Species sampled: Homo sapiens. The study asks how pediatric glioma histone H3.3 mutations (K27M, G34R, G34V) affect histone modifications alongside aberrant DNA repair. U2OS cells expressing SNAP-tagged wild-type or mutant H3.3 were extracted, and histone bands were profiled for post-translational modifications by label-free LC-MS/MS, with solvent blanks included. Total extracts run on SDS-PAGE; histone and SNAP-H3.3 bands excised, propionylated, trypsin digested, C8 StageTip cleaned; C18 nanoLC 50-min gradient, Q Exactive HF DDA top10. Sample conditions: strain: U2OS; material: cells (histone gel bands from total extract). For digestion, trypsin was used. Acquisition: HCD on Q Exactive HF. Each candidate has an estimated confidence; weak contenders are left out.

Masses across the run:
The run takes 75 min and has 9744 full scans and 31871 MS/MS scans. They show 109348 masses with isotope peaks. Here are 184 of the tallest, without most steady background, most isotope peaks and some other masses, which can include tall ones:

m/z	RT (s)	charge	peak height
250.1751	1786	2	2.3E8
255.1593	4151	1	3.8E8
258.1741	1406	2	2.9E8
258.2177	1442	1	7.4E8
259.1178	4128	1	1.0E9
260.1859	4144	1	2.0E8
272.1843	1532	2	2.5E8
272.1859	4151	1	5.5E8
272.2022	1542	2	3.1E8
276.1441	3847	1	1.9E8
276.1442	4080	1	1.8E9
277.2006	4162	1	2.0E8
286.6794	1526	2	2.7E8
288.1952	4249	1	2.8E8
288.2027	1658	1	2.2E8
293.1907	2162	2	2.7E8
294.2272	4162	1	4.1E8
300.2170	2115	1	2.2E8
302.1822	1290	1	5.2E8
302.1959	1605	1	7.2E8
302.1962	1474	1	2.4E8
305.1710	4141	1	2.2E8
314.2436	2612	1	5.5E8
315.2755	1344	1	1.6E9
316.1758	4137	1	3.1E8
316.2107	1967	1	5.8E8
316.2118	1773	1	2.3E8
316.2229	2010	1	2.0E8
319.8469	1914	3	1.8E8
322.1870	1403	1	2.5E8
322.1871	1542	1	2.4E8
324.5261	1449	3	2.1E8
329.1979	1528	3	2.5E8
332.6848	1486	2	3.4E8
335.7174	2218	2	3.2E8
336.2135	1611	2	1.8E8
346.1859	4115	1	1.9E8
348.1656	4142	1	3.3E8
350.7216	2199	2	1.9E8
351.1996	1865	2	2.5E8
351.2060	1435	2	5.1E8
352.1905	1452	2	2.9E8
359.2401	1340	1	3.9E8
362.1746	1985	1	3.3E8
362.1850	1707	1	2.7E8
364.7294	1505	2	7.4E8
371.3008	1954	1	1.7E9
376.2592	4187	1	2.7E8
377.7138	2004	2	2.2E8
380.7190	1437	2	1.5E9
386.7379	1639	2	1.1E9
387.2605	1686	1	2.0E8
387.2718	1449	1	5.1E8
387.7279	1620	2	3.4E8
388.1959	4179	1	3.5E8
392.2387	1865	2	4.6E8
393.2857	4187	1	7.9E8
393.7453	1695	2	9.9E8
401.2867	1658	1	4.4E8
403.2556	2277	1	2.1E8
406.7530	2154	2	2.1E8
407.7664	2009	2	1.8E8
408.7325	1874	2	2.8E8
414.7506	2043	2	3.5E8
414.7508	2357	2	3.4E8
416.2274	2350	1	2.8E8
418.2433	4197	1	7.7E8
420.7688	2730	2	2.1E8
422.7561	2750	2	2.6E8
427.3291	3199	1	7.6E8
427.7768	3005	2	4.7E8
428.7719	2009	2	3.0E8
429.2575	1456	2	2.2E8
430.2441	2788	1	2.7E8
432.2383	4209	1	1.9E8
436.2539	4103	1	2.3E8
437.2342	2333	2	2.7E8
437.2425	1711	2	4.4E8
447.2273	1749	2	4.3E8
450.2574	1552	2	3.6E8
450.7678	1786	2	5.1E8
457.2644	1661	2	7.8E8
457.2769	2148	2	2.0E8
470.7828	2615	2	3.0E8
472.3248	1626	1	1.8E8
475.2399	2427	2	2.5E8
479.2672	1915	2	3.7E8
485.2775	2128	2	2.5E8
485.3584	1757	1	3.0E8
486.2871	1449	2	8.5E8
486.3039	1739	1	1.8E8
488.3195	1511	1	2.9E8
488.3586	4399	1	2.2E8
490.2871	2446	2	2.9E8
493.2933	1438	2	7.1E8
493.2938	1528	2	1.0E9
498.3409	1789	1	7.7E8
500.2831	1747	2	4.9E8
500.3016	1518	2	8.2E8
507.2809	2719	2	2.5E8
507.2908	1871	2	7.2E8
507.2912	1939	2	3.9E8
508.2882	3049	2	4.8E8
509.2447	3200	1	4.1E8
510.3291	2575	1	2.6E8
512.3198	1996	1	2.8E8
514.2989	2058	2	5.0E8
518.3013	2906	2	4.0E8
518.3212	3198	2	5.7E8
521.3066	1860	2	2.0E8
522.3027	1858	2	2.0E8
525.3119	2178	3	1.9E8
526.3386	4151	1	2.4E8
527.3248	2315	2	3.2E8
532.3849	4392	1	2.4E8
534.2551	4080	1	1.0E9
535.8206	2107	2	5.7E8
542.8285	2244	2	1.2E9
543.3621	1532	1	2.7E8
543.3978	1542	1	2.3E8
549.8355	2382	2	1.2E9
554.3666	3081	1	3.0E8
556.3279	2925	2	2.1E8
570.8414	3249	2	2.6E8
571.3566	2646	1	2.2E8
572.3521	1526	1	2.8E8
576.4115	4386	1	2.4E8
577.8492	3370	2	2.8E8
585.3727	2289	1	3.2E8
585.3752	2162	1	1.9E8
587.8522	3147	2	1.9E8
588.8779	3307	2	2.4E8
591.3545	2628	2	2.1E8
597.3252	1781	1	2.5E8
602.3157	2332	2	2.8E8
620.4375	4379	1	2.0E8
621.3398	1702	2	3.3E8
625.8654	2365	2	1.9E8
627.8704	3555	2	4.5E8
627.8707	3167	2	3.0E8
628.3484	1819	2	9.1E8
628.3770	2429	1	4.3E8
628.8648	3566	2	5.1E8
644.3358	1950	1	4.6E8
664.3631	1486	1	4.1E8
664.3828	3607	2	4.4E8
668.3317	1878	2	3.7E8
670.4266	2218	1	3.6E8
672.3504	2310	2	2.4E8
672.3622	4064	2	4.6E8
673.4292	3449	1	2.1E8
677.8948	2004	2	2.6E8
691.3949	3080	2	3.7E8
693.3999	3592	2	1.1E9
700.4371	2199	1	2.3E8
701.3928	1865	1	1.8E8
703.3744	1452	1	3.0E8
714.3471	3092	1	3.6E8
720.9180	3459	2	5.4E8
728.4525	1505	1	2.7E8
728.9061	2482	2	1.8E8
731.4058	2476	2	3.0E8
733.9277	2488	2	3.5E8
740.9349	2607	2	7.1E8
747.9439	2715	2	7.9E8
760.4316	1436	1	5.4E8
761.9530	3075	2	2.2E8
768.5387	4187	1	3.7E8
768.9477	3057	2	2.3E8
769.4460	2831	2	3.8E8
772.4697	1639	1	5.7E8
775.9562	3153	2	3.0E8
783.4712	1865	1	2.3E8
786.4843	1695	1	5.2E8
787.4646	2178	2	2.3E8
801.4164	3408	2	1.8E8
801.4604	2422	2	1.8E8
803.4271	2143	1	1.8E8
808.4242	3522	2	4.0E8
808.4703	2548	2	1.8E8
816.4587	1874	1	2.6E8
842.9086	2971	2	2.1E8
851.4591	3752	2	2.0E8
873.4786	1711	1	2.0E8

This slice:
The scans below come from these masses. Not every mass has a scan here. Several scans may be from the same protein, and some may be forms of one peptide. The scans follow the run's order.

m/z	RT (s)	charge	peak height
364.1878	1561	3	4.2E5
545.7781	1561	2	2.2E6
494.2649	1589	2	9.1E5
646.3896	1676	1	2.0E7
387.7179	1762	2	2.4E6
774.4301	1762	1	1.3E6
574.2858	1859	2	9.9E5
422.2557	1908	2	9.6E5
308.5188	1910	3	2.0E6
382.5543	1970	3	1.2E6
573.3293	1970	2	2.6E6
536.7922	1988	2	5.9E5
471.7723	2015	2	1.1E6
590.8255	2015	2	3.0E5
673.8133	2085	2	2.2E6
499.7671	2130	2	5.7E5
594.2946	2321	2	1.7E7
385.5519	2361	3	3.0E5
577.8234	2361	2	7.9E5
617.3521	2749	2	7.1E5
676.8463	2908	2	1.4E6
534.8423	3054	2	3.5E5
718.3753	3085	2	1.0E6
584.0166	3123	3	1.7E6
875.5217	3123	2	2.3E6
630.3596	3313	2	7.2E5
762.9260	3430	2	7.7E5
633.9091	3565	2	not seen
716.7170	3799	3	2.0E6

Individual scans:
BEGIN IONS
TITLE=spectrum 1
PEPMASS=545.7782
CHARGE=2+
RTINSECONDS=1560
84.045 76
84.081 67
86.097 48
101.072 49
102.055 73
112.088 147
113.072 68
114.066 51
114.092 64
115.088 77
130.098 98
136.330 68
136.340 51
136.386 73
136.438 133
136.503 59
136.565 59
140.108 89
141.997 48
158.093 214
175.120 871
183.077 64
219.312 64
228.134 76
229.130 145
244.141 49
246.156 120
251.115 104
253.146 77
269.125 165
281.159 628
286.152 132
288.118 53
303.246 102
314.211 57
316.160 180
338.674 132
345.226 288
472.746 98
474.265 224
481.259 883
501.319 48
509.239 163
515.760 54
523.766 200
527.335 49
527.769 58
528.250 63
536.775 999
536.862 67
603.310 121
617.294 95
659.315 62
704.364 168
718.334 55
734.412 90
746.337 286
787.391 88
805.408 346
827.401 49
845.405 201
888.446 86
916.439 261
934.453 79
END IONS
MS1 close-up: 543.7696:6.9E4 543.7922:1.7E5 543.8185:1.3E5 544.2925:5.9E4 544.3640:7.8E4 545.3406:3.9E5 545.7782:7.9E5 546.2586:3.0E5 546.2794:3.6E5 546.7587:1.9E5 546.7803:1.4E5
Peak annotations: {"175.12": "y1 +R", "246.16": "y2 +A", "345.23": "y3 +V", "474.27": "y4 +E", "603.31": "y5 +E", "704.36": "y6 +T", "805.41": "y7 +T", "481.26": "y8^2 +R", "286.15": "b2 +ER", "617.29": "b5 +TTE", "746.34": "b6 +E", "845.41": "b7 +V", "916.44": "b8 +A", "158.09": "y1-NH3", "229.13": "y2-NH3", "787.39": "y7-H2O", "472.75": "y8-NH3^2", "269.13": "b2-NH3", "827.40": "b7-H2O", "102.06": "a1", "888.45": "a8", "536.78": "precursor-H2O^2", "84.05": "imm(E-H2O)", "112.09": "imm(R-NH3)"}
Sequences that fit:
1. ERTTEEVAR [0.99]
From: Nestin (NES, P48681)

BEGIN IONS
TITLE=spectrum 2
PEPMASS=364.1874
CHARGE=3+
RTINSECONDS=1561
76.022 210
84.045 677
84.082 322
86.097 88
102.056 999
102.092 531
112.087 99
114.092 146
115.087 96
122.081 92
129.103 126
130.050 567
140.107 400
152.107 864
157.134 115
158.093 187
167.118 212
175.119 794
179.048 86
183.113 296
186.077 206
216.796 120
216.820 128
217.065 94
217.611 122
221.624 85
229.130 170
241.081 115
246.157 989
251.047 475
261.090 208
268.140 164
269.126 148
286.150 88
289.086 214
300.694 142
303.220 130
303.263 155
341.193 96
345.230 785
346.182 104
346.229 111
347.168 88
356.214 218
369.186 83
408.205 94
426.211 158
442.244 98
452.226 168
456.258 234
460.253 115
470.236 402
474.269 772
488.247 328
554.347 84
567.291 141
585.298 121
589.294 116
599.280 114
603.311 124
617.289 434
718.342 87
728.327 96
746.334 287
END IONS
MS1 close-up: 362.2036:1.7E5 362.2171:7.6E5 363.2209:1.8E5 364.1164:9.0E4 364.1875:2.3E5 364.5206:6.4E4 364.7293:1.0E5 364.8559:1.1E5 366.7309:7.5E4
Same neutral mass as scan 1, at another charge and at about the same time. Recurring here: that scan's b2, b5, b6, y1, y2, y4 and y5.
Peak annotations: {"175.12": "y1 +R", "246.16": "y2 +A", "474.27": "y4 +EV", "603.31": "y5 +E", "286.15": "b2 +ER", "488.25": "b4 +TT", "617.29": "b5 +E", "746.33": "b6 +E", "158.09": "y1-NH3", "229.13": "y2-NH3", "456.26": "y4-H2O", "585.30": "y5-H2O", "268.14": "b2-H2O", "269.13": "b2-NH3", "369.19": "b3-H2O", "470.24": "b4-H2O", "599.28": "b5-H2O", "728.33": "b6-H2O", "102.06": "a1", "460.25": "a4", "589.29": "a5", "718.34": "a6", "84.05": "imm(E-H2O)", "112.09": "imm(R-NH3)"}
Sequences that fit:
1. ERTTEEVAR [0.99]
From: Nestin (NES, P48681)

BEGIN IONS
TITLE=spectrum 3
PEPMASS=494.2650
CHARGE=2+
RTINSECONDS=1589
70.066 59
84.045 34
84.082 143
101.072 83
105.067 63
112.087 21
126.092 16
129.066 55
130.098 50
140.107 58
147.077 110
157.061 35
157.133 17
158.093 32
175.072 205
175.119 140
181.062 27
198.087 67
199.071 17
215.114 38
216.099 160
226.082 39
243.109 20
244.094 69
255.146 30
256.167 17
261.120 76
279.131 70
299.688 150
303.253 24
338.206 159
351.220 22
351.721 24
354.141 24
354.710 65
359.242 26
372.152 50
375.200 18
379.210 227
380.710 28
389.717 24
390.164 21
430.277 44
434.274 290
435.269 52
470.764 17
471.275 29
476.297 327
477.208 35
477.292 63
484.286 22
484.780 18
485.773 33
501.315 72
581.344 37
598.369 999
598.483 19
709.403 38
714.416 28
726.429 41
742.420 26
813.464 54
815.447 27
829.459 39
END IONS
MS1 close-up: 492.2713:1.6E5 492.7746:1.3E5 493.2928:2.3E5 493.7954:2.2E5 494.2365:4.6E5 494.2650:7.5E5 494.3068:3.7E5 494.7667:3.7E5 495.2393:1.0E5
Peak annotations: {"175.12": "y1 +R", "359.24": "y2 +K(prop)", "430.28": "y3 +A", "501.32": "y4 +A", "598.37": "y5 +P", "299.69": "y5^2", "726.43": "y6 +Q", "813.46": "y7 +S", "175.07": "b2 +SS", "390.16": "b4 +SQ", "158.09": "y1-NH3", "484.29": "y4-NH3", "581.34": "y5-NH3", "709.40": "y6-NH3", "157.06": "b2-H2O", "244.09": "b3-H2O", "372.15": "b4-H2O", "147.08": "a2", "198.09": "int SQ-H2O", "216.10": "int SQ", "256.17": "int AK(prop)", "70.07": "imm(P)", "84.05": "imm(Q-NH3)", "101.07": "imm(Q)", "112.09": "imm(R-NH3)"}
Sequences that fit:
1. SSSQPAAK(prop)R [0.90]
From: Metastasis-associated protein MTA2 (MTA2, O94776)

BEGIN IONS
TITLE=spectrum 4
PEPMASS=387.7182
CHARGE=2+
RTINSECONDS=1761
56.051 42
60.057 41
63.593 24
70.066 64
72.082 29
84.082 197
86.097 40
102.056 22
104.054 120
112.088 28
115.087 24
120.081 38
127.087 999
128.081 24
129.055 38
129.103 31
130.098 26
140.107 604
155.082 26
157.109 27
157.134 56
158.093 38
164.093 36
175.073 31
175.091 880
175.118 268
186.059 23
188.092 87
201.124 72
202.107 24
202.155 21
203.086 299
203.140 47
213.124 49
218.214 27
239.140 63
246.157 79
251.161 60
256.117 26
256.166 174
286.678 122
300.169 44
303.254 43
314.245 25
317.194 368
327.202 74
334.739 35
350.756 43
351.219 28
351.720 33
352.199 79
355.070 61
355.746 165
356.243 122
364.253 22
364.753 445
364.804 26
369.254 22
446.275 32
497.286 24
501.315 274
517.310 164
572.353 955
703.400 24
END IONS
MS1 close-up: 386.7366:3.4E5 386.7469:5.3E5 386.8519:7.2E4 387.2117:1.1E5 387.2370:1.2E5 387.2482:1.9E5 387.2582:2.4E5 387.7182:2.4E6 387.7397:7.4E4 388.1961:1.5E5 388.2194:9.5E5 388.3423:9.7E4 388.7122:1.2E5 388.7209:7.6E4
Peak annotations: {"175.12": "y1 +R", "246.16": "y2 +A", "317.19": "y3 +A", "501.32": "y4 +K(prop)", "251.16": "y4^2", "572.35": "y5 +A", "286.68": "y5^2", "703.40": "y6 +M", "352.20": "y6^2", "203.09": "b2 +AM", "157.11": "y1-H2O", "158.09": "y1-NH3", "300.17": "y3-NH3", "175.09": "a2", "256.17": "int AK(prop)", "327.20": "int AK(prop)A", "104.05": "imm(M)", "112.09": "imm(R-NH3)"}
Sequences that fit:
1. AMAK(prop)AAR [0.90]
From: Fructose-2,6-bisphosphatase TIGAR (TIGAR, Q9NQ88)

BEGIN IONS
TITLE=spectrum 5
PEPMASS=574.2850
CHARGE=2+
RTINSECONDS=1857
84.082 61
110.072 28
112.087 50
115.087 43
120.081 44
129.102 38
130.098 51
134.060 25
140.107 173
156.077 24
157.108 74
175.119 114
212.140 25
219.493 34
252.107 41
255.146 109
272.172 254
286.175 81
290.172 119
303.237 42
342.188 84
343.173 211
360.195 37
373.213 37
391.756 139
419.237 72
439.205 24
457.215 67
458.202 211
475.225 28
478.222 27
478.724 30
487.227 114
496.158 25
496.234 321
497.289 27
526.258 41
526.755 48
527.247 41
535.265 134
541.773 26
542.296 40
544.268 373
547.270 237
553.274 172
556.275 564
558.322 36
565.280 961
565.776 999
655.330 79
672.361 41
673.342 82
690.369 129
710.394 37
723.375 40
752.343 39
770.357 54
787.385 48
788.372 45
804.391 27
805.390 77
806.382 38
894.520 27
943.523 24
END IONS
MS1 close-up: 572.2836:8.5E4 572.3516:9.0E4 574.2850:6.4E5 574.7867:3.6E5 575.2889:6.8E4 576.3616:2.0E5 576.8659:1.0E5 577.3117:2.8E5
Peak annotations: {"175.12": "y1 +R", "272.17": "y2 +P", "419.24": "y3 +F", "690.37": "y5 +DR", "805.39": "y6 +D", "496.23": "y8^2 +AD", "343.17": "b3 +RAD", "458.20": "b4 +D", "487.23": "b8^2", "157.11": "y1-H2O", "255.15": "y2-NH3", "672.36": "y5-H2O", "673.34": "y5-NH3", "787.39": "y6-H2O", "788.37": "y6-NH3", "478.22": "b8-H2O^2", "565.28": "precursor-H2O^2", "565.78": "precursor-NH3^2", "112.09": "imm(R-NH3)", "120.08": "imm(F)", "478.72": "b8-H2O^2 isotope"}
Sequences that fit:
1. RADDDRFPR [0.98]
From: Eukaryotic translation initiation factor 3 subunit A (EIF3A, Q14152)

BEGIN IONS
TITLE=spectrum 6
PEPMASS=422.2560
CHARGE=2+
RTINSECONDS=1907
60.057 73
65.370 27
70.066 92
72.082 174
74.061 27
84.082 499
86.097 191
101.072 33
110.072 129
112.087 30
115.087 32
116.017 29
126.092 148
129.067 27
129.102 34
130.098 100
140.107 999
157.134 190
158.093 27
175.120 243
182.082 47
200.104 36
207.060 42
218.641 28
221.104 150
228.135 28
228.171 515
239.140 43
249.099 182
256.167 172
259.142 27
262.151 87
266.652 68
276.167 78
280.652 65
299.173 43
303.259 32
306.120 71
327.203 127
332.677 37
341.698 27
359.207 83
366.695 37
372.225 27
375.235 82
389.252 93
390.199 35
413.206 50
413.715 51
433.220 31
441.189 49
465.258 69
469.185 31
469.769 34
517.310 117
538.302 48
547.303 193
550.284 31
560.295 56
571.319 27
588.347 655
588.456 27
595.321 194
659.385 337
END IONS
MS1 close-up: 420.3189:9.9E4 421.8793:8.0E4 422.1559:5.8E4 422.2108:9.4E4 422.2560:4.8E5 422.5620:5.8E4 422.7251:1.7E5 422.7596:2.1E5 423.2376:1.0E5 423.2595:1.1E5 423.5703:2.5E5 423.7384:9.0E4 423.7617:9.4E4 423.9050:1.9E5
Peak annotations: {"175.12": "y1 +R", "276.17": "y2 +T", "389.25": "y3 +I", "517.31": "y4 +Q", "588.35": "y5 +A", "659.39": "y6 +A", "256.17": "b2 +K(prop)A", "327.20": "b3 +A", "228.14": "b4^2 +Q", "158.09": "y1-NH3", "259.14": "y2-NH3", "372.23": "y3-NH3", "571.32": "y5-NH3", "239.14": "b2-NH3", "157.13": "a1", "228.17": "a2", "74.06": "imm(T)", "86.10": "imm(L/I)", "101.07": "imm(Q)", "112.09": "imm(R-NH3)"}
Sequences that fit:
1. K(prop)AAQITR [0.90]
From: Translation machinery-associated protein 16 (TMA16, Q96EY4)

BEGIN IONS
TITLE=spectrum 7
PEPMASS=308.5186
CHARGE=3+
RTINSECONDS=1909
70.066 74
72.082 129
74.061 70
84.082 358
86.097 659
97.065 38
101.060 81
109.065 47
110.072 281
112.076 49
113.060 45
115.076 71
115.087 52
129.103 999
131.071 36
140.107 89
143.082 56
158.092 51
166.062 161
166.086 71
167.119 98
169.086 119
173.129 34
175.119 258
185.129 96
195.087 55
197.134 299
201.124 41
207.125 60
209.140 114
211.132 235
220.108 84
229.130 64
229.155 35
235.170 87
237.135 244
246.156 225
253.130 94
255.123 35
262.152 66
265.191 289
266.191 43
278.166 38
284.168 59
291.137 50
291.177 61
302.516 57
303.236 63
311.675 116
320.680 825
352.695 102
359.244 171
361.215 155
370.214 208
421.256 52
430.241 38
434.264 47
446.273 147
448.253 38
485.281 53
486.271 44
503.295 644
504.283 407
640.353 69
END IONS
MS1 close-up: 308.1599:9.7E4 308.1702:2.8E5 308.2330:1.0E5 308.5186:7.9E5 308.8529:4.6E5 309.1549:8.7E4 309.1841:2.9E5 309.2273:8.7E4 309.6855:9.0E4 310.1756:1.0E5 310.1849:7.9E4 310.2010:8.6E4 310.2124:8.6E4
Peak annotations: {"175.12": "y1 +R", "246.16": "y2 +A", "359.24": "y3 +L", "446.27": "y4 +S", "503.30": "y5 +G", "640.35": "y6 +H", "320.68": "y6^2", "370.21": "y7^2 +V", "185.13": "b1 +(prop)-K", "421.26": "b3 +VH", "211.13": "b3^2", "158.09": "y1-NH3", "229.13": "y2-NH3", "485.28": "y5-H2O", "486.27": "y5-NH3", "311.68": "y6-H2O^2", "302.52": "precursor-H2O^3", "173.13": "int SL-CO", "195.09": "int HG", "201.12": "int SL", "209.14": "int VH-CO", "237.14": "int VH", "72.08": "imm(V)", "84.08": "imm(K-NH3)", "86.10": "imm(L/I)", "110.07": "imm(H)"}
Sequences that fit:
1. (prop)-KVHGSLAR [0.70]
2. K(prop)VHGSLAR [0.15]
From: Ubiquitin-like FUBI-ribosomal protein eS30 fusion protein (FAU, P62861)

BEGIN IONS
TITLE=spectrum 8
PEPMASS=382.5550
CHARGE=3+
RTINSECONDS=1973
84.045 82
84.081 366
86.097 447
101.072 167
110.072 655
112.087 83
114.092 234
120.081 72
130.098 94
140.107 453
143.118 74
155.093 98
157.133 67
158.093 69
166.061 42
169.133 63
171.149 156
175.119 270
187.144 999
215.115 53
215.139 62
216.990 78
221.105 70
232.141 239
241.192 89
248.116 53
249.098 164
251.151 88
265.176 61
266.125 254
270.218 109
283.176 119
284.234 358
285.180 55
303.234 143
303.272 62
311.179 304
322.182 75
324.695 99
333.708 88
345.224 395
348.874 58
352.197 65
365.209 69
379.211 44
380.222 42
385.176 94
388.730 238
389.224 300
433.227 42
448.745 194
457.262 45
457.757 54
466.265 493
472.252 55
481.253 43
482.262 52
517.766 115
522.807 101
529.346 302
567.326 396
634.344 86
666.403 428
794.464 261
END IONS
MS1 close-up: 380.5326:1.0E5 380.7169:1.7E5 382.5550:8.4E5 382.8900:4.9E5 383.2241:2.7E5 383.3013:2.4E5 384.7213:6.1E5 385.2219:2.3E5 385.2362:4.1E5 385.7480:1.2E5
Peak annotations: {"175.12": "y1 +R", "232.14": "y2 +G", "345.22": "y3 +L", "529.35": "y4 +K(prop)", "265.18": "y4^2", "666.40": "y5 +H", "333.71": "y5^2", "794.46": "y6 +Q", "466.27": "y7^2 +H", "311.18": "y7^3", "522.81": "y8^2 +L", "348.87": "y8^3", "215.14": "b2 +TL", "352.20": "b3 +H", "158.09": "y1-NH3", "215.12": "y2-NH3", "389.22": "y6-NH3^2", "187.14": "a2", "251.15": "int LH", "266.13": "int HQ", "379.21": "int LHQ", "84.05": "imm(Q-NH3)", "86.10": "imm(L/I)", "101.07": "imm(Q)", "110.07": "imm(H)", "112.09": "imm(R-NH3)"}
Sequences that fit:
1. TLHQHK(prop)LGR [0.90]
From: DNA damage-binding protein 2 (DDB2, Q92466)

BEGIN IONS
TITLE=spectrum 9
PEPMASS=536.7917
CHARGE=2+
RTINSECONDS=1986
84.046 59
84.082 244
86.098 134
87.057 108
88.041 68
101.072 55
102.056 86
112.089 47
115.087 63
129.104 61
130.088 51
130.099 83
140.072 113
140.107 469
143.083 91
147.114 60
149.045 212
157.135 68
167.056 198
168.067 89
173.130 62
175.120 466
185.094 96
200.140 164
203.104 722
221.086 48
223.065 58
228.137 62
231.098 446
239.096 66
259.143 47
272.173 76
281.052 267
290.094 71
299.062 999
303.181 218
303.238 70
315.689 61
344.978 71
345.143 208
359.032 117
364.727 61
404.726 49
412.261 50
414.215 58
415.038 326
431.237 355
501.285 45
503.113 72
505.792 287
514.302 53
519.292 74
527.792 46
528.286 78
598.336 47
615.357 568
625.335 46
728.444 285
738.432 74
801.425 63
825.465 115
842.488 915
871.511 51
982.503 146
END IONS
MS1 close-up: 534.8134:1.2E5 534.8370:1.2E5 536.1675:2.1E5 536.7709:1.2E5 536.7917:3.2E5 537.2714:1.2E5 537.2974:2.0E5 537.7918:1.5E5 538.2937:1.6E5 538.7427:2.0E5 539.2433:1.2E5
Peak annotations: {"175.12": "y1 +R", "303.18": "y2 +Q", "431.24": "y3 +Q", "615.36": "y4 +K(prop)", "728.44": "y5 +L", "364.73": "y5^2", "842.49": "y6 +N", "231.10": "b2 +TE", "345.14": "b3 +N", "414.22": "y3-NH3", "598.34": "y4-NH3", "825.47": "y6-NH3", "203.10": "a2", "527.79": "precursor-H2O^2", "528.29": "precursor-NH3^2", "200.14": "int NL-CO", "228.14": "int NL", "84.05": "imm(E-H2O)", "86.10": "imm(L/I)", "87.06": "imm(N)", "101.07": "imm(Q)", "102.06": "imm(E)", "112.09": "imm(R-NH3)"}
Sequences that fit:
1. TENLK(prop)QQR [0.90]
From: Syntaxin-5 (STX5, Q13190)

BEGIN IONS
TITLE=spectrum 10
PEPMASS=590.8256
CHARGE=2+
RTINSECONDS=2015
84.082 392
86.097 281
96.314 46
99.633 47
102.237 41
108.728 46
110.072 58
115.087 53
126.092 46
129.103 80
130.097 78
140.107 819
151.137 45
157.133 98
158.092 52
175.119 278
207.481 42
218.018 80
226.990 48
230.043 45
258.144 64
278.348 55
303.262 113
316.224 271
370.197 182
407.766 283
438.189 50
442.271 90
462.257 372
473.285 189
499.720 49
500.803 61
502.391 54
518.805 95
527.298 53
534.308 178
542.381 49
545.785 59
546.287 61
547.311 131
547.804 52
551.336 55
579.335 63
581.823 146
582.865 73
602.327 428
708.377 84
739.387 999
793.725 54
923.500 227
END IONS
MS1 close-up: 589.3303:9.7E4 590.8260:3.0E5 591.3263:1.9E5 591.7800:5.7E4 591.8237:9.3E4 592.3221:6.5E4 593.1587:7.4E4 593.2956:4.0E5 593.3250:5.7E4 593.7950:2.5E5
Peak annotations: {"175.12": "y1 +R", "473.29": "y3 +K(prop)N", "602.33": "y4 +E", "739.39": "y5 +H", "370.20": "y5^2", "923.50": "y7 +AL", "462.26": "y7^2", "258.14": "b2 +EK", "442.27": "b4 +AL", "158.09": "y1-NH3", "581.82": "precursor-H2O^2", "84.08": "imm(K-NH3)", "86.10": "imm(L/I)", "110.07": "imm(H)"}
Sequences that fit:
1. EKALHEK(prop)NR [0.55]
2. EKALEHK(prop)NR [0.20]

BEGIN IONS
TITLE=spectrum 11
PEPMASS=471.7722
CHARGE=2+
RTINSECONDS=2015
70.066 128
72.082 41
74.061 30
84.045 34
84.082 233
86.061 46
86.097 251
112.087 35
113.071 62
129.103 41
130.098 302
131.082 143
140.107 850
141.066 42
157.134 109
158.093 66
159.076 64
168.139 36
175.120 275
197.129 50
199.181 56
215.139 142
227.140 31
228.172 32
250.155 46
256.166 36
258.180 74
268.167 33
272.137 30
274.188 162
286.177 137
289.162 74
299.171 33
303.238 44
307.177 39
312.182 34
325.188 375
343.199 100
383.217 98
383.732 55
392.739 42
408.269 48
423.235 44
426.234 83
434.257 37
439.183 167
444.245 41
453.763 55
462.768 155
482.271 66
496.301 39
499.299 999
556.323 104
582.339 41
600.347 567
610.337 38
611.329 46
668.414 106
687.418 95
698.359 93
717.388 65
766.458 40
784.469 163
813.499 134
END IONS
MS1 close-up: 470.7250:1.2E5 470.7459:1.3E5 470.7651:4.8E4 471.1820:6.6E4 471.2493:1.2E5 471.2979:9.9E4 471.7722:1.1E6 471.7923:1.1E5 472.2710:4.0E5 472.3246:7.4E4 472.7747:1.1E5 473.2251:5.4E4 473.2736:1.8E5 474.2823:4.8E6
Peak annotations: {"175.12": "y1 +R", "289.16": "y2 +N", "499.30": "y4 +PI", "250.16": "y4^2", "600.35": "y5 +T", "784.47": "y6 +K(prop)", "392.74": "y6^2", "159.08": "b2 +GT", "343.20": "b3 +K(prop)", "444.25": "b4 +T", "158.09": "y1-NH3", "272.14": "y2-NH3", "482.27": "y4-NH3", "582.34": "y5-H2O", "766.46": "y6-H2O", "383.73": "y6-H2O^2", "434.26": "y7-H2O^2", "141.07": "b2-H2O", "325.19": "b3-H2O", "426.23": "b4-H2O", "131.08": "a2", "462.77": "precursor-H2O^2", "258.18": "int TK(prop)-CO", "268.17": "int TK(prop)-H2O", "286.18": "int TK(prop)", "70.07": "imm(P)", "74.06": "imm(T)", "86.10": "imm(L/I)", "112.09": "imm(R-NH3)"}
Sequences that fit:
1. GTK(prop)TPINR [0.90]
From: Metastasis-associated protein MTA2 (MTA2, O94776)

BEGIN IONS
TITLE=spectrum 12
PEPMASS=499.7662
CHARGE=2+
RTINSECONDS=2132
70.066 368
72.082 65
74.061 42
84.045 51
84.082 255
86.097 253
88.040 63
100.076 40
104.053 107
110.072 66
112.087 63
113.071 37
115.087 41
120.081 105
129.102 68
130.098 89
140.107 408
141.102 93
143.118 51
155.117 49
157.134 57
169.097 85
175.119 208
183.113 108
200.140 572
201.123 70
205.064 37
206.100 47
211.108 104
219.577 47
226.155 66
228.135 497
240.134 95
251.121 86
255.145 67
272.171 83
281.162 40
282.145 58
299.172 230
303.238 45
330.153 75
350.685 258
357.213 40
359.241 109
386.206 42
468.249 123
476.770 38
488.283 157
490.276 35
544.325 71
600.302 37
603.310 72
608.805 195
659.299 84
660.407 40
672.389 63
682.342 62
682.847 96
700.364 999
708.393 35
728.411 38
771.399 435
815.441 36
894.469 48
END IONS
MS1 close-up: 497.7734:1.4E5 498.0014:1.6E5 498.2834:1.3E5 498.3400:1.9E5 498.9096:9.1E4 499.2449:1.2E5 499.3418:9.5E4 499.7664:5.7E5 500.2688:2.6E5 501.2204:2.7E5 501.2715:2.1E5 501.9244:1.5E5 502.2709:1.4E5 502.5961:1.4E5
Peak annotations: {"175.12": "y1 +R", "359.24": "y2 +K(prop)", "488.28": "y3 +E", "603.31": "y4 +D", "700.36": "y5 +P", "350.69": "y5^2", "771.40": "y6 +A", "386.21": "y6^2", "228.14": "b2 +NL", "299.17": "b3 +A", "211.11": "b2-NH3", "281.16": "b3-H2O", "282.15": "b3-NH3", "200.14": "a2", "141.10": "int AP-CO", "169.10": "int AP", "70.07": "imm(P)", "84.05": "imm(E-H2O)", "86.10": "imm(L/I)", "88.04": "imm(D)", "112.09": "imm(R-NH3)"}
Sequences that fit:
1. NLAPDEK(prop)R [0.90]
From: Luc7-like protein 3 (LUC7L3, O95232)

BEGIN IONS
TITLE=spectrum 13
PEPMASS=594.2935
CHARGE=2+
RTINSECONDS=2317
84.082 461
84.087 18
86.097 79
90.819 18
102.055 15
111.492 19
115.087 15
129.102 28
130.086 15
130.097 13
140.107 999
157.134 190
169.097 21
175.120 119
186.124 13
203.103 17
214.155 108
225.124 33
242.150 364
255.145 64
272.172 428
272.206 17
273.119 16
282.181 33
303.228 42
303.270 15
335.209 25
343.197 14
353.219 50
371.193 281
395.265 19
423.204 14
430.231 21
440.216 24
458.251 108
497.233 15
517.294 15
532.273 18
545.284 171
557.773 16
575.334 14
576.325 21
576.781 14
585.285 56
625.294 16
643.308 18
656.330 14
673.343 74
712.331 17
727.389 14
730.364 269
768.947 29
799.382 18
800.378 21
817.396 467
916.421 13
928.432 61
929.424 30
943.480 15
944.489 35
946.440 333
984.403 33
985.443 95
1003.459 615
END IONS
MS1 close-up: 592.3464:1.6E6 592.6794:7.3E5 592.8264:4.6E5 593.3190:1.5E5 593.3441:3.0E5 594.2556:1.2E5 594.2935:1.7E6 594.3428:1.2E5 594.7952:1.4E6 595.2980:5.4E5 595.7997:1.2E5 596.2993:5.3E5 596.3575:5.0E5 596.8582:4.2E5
Peak annotations: {"175.12": "y1 +R", "272.17": "y2 +P", "458.25": "y3 +W", "545.28": "y4 +S", "673.34": "y5 +Q", "730.36": "y6 +G", "817.40": "y7 +S", "946.44": "y8 +E", "1003.46": "y9 +G", "242.15": "b2 +K(prop)G", "371.19": "b3 +E", "643.31": "b6 +SGQ", "916.42": "b8 +SW", "255.15": "y2-NH3", "799.38": "y7-H2O", "928.43": "y8-H2O", "985.44": "y9-H2O", "225.12": "b2-NH3", "440.22": "b4-H2O", "497.23": "b5-H2O", "625.29": "b6-H2O", "712.33": "b7-H2O", "157.13": "a1", "214.16": "a2", "343.20": "a3", "585.29": "precursor-H2O^2", "273.12": "int SGQ", "102.06": "imm(E)"}
Sequences that fit:
1. K(prop)GESGQSWPR [0.90]
From: Prostaglandin E synthase 3 (PTGES3, Q15185)

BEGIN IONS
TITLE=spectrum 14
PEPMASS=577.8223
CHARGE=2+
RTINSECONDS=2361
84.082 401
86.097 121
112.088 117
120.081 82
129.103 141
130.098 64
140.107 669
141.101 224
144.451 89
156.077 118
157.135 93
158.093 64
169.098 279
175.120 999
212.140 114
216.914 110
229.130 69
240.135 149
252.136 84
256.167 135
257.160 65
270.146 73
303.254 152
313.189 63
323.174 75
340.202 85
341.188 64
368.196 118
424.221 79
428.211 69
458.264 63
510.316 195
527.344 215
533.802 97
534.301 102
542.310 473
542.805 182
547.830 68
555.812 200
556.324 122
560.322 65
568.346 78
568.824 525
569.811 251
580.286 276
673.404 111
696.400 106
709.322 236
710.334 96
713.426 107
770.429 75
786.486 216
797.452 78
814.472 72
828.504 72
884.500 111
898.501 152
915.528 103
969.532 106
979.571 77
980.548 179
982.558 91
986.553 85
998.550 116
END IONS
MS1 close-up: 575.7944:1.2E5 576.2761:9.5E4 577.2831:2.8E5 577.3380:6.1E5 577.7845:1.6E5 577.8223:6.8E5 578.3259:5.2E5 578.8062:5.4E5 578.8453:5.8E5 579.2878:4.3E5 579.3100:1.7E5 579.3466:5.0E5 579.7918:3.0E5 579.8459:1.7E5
Peak annotations: {"175.12": "y1 +R", "527.34": "y4 +PVR", "713.43": "y5 +W", "814.47": "y6 +T", "915.53": "y7 +T", "458.26": "y7^2", "986.55": "y8 +A", "542.31": "y9^2 +P", "169.10": "b2 +AP", "240.14": "b3 +A", "341.19": "b4 +T", "980.55": "b9", "158.09": "y1-NH3", "510.32": "y4-NH3", "696.40": "y5-NH3", "797.45": "y6-NH3", "898.50": "y7-NH3", "969.53": "y8-NH3", "533.80": "y9-NH3^2", "323.17": "b4-H2O", "424.22": "b5-H2O", "141.10": "a2", "212.14": "a3", "313.19": "a4", "568.82": "precursor-H2O^2", "252.14": "int PAT-H2O", "270.15": "int PAT", "112.09": "imm(R-NH3)", "534.30": "y9-NH3^2 isotope"}
Sequences that fit:
1. APATTWPVRR [0.90]
From: Armadillo repeat-containing X-linked protein 1 (ARMCX1, Q9P291)

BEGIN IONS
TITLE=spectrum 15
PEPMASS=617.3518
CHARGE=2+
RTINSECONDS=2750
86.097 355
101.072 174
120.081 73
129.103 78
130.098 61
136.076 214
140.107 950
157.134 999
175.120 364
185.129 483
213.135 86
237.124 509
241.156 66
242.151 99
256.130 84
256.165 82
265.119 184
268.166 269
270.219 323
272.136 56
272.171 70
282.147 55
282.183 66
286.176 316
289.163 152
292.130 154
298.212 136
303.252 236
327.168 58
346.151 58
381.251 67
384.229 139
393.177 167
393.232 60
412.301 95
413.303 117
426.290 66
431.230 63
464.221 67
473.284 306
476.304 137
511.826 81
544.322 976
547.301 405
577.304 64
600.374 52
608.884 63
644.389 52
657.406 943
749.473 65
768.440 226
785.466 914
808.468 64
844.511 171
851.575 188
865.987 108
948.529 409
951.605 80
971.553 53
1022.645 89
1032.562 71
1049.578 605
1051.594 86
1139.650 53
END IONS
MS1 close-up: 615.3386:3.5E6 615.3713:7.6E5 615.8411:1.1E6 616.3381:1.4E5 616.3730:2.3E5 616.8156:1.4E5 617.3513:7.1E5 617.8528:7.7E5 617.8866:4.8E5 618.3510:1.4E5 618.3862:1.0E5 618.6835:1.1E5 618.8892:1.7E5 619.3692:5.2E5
Peak annotations: {"175.12": "y1 +R", "289.16": "y2 +N", "473.28": "y3 +K(prop)", "544.32": "y4 +A", "657.41": "y5 +I", "785.47": "y6 +Q", "393.23": "y6^2", "948.53": "y7 +Y", "1049.58": "y8 +T", "185.13": "b2 +AI", "286.18": "b3 +T", "577.30": "b5 +YQ", "272.14": "y2-NH3", "768.44": "y6-NH3", "268.17": "b3-H2O", "431.23": "b4-H2O", "157.13": "a2", "237.12": "int TY-CO", "242.15": "int QI", "256.17": "int AK(prop)", "265.12": "int TY", "292.13": "int YQ", "393.18": "int TYQ", "86.10": "imm(L/I)", "101.07": "imm(Q)", "136.08": "imm(Y)"}
Sequences that fit:
1. AITYQIAK(prop)NR [0.90]
From: Something about silencing protein 10 (UTP3, Q9NQZ2)

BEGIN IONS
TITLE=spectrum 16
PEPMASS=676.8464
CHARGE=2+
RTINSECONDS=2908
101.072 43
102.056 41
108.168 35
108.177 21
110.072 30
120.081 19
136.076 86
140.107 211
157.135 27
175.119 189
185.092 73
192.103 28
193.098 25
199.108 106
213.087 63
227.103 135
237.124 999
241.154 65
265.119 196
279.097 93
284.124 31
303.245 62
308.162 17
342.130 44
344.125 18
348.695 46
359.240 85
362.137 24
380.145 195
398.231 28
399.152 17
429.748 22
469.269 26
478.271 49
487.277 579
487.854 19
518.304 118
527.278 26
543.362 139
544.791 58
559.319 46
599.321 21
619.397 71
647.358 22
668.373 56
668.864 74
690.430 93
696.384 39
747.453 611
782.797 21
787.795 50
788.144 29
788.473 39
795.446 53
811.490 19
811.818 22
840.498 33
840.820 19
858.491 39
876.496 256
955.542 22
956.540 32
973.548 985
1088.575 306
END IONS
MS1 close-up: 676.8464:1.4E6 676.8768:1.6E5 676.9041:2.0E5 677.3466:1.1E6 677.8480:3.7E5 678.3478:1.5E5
Peak annotations: {"175.12": "y1 +R", "359.24": "y2 +K(prop)", "543.36": "y3 +K(prop)", "690.43": "y4 +F", "747.45": "y5 +G", "876.50": "y6 +E", "973.55": "y7 +P", "487.28": "y7^2", "1088.58": "y8 +D", "544.79": "y8^2", "265.12": "b2 +TY", "380.15": "b3 +D", "858.49": "y6-H2O", "429.75": "y6-H2O^2", "955.54": "y7-H2O", "478.27": "y7-H2O^2", "362.14": "b3-H2O", "237.12": "a2", "185.09": "int DP-CO", "199.11": "int PE-CO", "213.09": "int DP", "227.10": "int PE", "279.10": "int YD", "284.12": "int PEG", "342.13": "int DPE", "399.15": "int DPEG", "102.06": "imm(E)", "120.08": "imm(F)", "136.08": "imm(Y)"}
Sequences that fit:
1. TYDPEGFK(prop)K(prop)R [0.90]
From: Diphosphoinositol polyphosphate phosphohydrolase 3-alpha (NUDT10, Q8NFP7) (or a close relative)

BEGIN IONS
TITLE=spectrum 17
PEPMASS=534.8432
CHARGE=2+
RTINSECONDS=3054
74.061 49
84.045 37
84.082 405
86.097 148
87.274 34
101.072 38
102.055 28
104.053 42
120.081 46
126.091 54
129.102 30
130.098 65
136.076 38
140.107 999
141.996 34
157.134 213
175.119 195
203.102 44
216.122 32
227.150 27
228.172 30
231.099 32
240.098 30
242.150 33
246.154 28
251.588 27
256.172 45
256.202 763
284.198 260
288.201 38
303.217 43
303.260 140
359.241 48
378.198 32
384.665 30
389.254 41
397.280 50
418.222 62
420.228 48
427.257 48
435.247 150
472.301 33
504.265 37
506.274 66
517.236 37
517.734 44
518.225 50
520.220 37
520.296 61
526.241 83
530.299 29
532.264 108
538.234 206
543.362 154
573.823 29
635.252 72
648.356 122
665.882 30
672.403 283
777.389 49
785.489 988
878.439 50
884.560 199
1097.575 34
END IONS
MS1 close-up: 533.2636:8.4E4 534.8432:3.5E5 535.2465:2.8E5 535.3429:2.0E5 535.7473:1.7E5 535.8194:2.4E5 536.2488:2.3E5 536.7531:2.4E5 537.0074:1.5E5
Peak annotations: {"175.12": "y1 +R", "246.15": "y2 +A", "359.24": "y3 +L", "543.36": "y4 +K(prop)", "672.40": "y5 +E", "785.49": "y6 +I", "884.56": "y7 +V", "284.20": "b2 +K(prop)V", "397.28": "b3 +I", "157.13": "a1", "256.20": "a2", "427.26": "int IEK(prop)", "84.05": "imm(E-H2O)", "86.10": "imm(L/I)", "102.06": "imm(E)"}
Sequences that fit:
1. K(prop)VIEK(prop)LAR [0.90]
From: SURP and G-patch domain-containing protein 1 (SUGP1, Q8IWZ8)

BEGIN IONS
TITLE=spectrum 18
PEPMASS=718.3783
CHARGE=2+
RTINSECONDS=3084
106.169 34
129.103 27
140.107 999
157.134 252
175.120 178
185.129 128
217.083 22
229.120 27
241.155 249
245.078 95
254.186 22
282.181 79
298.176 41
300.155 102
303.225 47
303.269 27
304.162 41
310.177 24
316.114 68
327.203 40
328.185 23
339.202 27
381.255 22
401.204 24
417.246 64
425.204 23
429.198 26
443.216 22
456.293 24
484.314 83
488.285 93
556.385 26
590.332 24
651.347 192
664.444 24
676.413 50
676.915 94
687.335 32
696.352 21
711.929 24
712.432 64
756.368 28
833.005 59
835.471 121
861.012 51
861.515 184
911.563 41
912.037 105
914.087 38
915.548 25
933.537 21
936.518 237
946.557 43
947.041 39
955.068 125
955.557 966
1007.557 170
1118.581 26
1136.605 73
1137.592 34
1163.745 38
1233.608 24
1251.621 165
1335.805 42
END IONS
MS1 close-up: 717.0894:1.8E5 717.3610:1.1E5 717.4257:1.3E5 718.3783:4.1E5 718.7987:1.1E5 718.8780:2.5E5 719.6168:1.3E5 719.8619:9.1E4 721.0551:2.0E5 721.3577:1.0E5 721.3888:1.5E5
Peak annotations: {"175.12": "y1 +R", "304.16": "y2 +E", "417.25": "y3 +L", "488.29": "y4 +A", "651.35": "y5 +Y", "835.47": "y6 +K(prop)", "936.52": "y7 +T", "1007.56": "y8 +A", "1136.61": "y9 +E", "1251.62": "y10 +D", "185.13": "b2 +AL", "300.16": "b3 +D", "429.20": "b4 +E", "1118.58": "y9-H2O", "1233.61": "y10-H2O", "157.13": "a2", "401.20": "a4", "316.11": "int DEA"}
Sequences that fit:
1. ALDEATK(prop)YALER [0.90]
From: Medium-chain specific acyl-CoA dehydrogenase, mitochondrial (ACADM, P11310)

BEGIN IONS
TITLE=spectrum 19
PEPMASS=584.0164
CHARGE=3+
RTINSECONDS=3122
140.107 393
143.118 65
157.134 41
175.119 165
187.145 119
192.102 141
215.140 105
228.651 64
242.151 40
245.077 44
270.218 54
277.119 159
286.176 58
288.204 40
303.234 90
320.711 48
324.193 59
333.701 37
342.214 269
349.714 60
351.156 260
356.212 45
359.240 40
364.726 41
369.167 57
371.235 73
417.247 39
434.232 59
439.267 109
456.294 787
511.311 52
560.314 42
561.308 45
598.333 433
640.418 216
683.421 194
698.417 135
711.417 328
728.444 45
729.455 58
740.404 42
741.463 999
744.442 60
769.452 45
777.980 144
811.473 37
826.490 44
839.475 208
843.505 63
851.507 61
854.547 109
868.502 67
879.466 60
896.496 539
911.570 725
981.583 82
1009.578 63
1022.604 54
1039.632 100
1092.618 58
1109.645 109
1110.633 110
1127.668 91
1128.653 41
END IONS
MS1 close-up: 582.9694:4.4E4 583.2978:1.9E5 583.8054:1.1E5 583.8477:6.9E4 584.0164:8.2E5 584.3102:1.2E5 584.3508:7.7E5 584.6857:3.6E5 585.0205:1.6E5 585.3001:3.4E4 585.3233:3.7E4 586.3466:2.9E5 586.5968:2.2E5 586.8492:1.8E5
Peak annotations: {"175.12": "y1 +R", "288.20": "y2 +I", "359.24": "y3 +A", "456.29": "y4 +P", "228.65": "y4^2", "640.42": "y5 +K(prop)", "320.71": "y5^2", "741.46": "y6 +T", "371.24": "y6^2", "854.55": "y7 +I", "911.57": "y8 +G", "1039.63": "y9 +Q", "769.45": "y13^2", "598.33": "b5", "711.42": "b6 +I", "356.21": "b6^2", "839.48": "b7 +Q", "896.50": "b8 +G", "1009.58": "b9 +I", "1110.63": "b10 +T", "342.21": "y3-NH3", "439.27": "y4-NH3", "1022.60": "y9-NH3", "511.31": "y9-H2O^2", "879.47": "b8-NH3", "1092.62": "b10-H2O", "683.42": "a6", "868.50": "a8", "981.58": "a9", "187.15": "int IT-CO", "215.14": "int IT", "242.15": "int IQ", "286.18": "int TK(prop)"}
Sequences that fit:
1. VLRDNIQGITK(prop)PAIR [0.90]
From: Histone H4 (H4C1, P62805)

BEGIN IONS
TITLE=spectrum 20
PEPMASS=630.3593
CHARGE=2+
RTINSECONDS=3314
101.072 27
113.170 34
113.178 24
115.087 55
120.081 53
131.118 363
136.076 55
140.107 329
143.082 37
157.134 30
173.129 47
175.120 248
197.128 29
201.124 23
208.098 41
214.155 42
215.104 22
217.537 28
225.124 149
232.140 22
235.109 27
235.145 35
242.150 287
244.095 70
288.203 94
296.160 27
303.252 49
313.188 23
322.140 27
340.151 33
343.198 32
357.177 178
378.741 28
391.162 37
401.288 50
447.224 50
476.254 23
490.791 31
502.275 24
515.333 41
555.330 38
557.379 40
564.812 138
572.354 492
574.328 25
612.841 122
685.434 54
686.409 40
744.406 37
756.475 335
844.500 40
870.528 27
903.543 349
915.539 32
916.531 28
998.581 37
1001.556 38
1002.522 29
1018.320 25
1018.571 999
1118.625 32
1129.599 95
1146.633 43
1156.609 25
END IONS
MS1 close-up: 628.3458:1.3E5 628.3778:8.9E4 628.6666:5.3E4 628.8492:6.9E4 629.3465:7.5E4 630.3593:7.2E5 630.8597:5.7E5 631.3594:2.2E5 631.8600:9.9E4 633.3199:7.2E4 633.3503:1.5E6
Peak annotations: {"175.12": "y1 +R", "288.20": "y2 +L", "401.29": "y3 +I", "515.33": "y4 +N", "572.35": "y5 +G", "756.48": "y6 +K(prop)", "378.74": "y6^2", "903.54": "y7 +F", "1018.57": "y8 +D", "1146.63": "y9 +Q", "242.15": "b2 +LQ", "357.18": "b3 +D", "555.33": "y5-NH3", "1129.60": "y9-NH3", "564.81": "y9-H2O^2", "225.12": "b2-NH3", "340.15": "b3-NH3", "214.16": "a2", "244.10": "int QD", "391.16": "int QDF", "447.22": "int DFK(prop)", "101.07": "imm(Q)", "120.08": "imm(F)"}
Sequences that fit:
1. LQDFK(prop)GNILR [0.90]
From: DNA damage-binding protein 2 (DDB2, Q92466)

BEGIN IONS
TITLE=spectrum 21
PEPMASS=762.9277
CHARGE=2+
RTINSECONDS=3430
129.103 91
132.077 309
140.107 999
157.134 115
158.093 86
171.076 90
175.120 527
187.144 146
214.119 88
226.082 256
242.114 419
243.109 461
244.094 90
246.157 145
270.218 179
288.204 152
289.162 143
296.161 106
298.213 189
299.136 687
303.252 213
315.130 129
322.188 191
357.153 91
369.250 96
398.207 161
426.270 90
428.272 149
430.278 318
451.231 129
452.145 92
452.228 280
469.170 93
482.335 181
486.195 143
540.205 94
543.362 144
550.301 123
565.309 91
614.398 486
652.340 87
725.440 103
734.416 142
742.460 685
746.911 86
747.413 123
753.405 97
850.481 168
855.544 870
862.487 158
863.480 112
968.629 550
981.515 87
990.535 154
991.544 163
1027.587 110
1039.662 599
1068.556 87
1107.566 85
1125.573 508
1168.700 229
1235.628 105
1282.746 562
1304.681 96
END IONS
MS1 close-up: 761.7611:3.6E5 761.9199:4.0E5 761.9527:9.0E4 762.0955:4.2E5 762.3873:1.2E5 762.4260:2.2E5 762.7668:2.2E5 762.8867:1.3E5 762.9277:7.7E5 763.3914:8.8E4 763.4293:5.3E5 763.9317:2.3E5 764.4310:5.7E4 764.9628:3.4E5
Peak annotations: {"175.12": "y1 +R", "246.16": "y2 +A", "430.28": "y3 +K(prop)", "543.36": "y4 +I", "614.40": "y5 +A", "742.46": "y6 +Q", "855.54": "y7 +L", "428.27": "y7^2", "968.63": "y8 +L", "1039.66": "y9 +A", "1168.70": "y10 +E", "1282.75": "y11 +N", "243.11": "b2 +NQ", "357.15": "b3 +N", "486.20": "b4 +E", "158.09": "y1-NH3", "725.44": "y6-NH3", "226.08": "b2-NH3", "469.17": "b4-NH3", "540.21": "b5-NH3", "244.09": "int NE", "270.22": "int IK(prop)-CO", "298.21": "int IK(prop)", "315.13": "int NEA", "369.25": "int AIK(prop)", "426.27": "int ALLQ"}
Sequences that fit:
1. NQNEALLQAIK(prop)AR [0.90]
From: Tetratricopeptide repeat protein 4 (TTC4, O95801)

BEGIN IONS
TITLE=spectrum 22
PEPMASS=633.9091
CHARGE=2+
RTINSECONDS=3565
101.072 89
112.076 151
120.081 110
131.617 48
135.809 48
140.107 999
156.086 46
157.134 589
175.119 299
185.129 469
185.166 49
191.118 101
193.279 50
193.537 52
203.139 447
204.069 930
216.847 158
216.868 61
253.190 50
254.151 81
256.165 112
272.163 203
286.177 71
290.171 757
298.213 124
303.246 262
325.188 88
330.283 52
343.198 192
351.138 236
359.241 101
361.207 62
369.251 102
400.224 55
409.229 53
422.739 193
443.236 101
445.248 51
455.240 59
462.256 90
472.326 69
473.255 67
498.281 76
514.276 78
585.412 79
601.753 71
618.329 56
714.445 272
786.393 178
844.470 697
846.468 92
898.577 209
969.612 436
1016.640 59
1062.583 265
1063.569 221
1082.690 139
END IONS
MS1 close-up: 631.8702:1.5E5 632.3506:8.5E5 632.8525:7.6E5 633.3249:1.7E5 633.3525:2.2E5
Peak annotations: {"175.12": "y1 +R", "359.24": "y2 +K(prop)", "472.33": "y3 +I", "585.41": "y4 +L", "714.45": "y5 +E", "898.58": "y6 +K(prop)", "969.61": "y7 +A", "1082.69": "y8 +I", "185.13": "b2 +IA", "298.21": "b3 +I", "369.25": "b4 +A", "157.13": "a2", "256.17": "int AIA"}
Sequences that fit:
1. IAIAK(prop)ELIK(prop)R [0.90]
From: UPF0415 protein C7orf25 (C7orf25, Q9BPX7)

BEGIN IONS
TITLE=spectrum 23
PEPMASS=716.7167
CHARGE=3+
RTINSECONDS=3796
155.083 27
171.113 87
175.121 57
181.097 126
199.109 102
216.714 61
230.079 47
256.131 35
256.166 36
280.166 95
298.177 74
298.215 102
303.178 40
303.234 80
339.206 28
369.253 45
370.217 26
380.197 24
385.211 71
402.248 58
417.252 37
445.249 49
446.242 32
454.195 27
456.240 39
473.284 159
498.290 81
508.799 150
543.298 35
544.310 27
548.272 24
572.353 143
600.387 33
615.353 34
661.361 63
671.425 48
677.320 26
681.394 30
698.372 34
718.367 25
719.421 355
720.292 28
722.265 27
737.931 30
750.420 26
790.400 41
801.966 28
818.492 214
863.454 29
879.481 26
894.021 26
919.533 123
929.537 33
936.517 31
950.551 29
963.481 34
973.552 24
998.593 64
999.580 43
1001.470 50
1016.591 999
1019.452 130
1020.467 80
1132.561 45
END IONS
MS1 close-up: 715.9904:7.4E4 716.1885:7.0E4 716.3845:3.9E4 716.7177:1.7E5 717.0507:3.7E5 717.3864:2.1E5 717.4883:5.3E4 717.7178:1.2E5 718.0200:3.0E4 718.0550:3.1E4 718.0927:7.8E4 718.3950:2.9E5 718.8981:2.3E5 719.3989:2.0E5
Peak annotations: {"175.12": "y1 +R", "303.18": "y3 +AG", "402.25": "y4 +V", "473.28": "y5 +A", "572.35": "y6 +V", "719.42": "y7 +F", "818.49": "y8 +V", "919.53": "y9 +T", "1016.59": "y10 +P", "508.80": "y10^2", "298.22": "b2 +IK(prop)", "369.25": "b3 +A", "498.29": "b4 +E", "661.36": "b5 +Y", "790.40": "b6 +E", "1019.45": "b9 +GDG", "1132.56": "b10 +I", "998.59": "y10-H2O", "999.58": "y10-NH3", "1001.47": "b9-H2O", "171.11": "int GI", "181.10": "int PT-H2O", "199.11": "int PT", "230.08": "int GDG", "256.17": "int K(prop)A", "280.17": "int PTV-H2O", "298.18": "int PTV", "385.21": "int K(prop)AE", "417.25": "int VFVA", "445.25": "int PTVF", "548.27": "int K(prop)AEY", "615.35": "int PTVFVA"}
Sequences that fit:
1. IK(prop)AEYEGDGIPTVFVAVAGR [0.90]
From: Bifunctional phosphoribosylaminoimidazole carboxylase/phosphoribosylaminoimidazole succinocarboxamide synthetase (PAICS, P22234)

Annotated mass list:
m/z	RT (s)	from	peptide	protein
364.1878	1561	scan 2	ERTTEEVAR	NES
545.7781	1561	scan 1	ERTTEEVAR	NES
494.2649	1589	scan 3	SSSQPAAK(prop)R	MTA2
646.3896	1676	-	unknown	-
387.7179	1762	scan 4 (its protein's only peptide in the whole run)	AMAK(prop)AAR	TIGAR (rests on one peptide)
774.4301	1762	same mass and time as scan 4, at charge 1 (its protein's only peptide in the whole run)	AMAK(prop)AAR	TIGAR (rests on one peptide)
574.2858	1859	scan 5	RADDDRFPR	EIF3A
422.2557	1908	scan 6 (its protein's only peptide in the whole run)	K(prop)AAQITR	TMA16 (rests on one peptide)
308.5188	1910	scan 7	(prop)-KVHGSLAR (site uncertain)	FAU
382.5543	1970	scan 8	TLHQHK(prop)LGR	DDB2
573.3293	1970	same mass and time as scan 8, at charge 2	TLHQHK(prop)LGR	DDB2
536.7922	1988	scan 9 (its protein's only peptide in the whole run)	TENLK(prop)QQR	STX5 (rests on one peptide)
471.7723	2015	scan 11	GTK(prop)TPINR	MTA2
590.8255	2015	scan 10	EKALHEK(prop)NR (uncertain)	-
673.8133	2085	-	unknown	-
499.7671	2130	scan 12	NLAPDEK(prop)R	LUC7L3
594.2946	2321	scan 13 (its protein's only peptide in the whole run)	K(prop)GESGQSWPR	PTGES3 (rests on one peptide)
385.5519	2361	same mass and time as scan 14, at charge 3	APATTWPVRR	ARMCX1
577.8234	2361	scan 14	APATTWPVRR	ARMCX1
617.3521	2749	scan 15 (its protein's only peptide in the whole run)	AITYQIAK(prop)NR	UTP3 (rests on one peptide)
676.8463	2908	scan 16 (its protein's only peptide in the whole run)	TYDPEGFK(prop)K(prop)R	NUDT10 (or a close relative) (rests on one peptide)
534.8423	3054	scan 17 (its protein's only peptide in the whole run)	K(prop)VIEK(prop)LAR	SUGP1 (rests on one peptide)
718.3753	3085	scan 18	ALDEATK(prop)YALER	ACADM
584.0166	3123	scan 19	VLRDNIQGITK(prop)PAIR	H4C1
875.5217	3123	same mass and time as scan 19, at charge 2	VLRDNIQGITK(prop)PAIR	H4C1
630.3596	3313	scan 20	LQDFK(prop)GNILR	DDB2
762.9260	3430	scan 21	NQNEALLQAIK(prop)AR	TTC4
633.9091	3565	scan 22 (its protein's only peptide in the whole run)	IAIAK(prop)ELIK(prop)R	C7orf25 (rests on one peptide)
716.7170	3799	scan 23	IK(prop)AEYEGDGIPTVFVAVAGR	PAICS

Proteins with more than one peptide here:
- Scans 3 and 11: 2 peptides of Metastasis-associated protein MTA2 (MTA2, O94776). These scans cover residues 537-544 and 585-593 of its 668 residues.
- Scans 8 and 20: 2 peptides of DNA damage-binding protein 2 (DDB2, Q92466). These scans cover residues 72-80 and 183-192 of its 427 residues.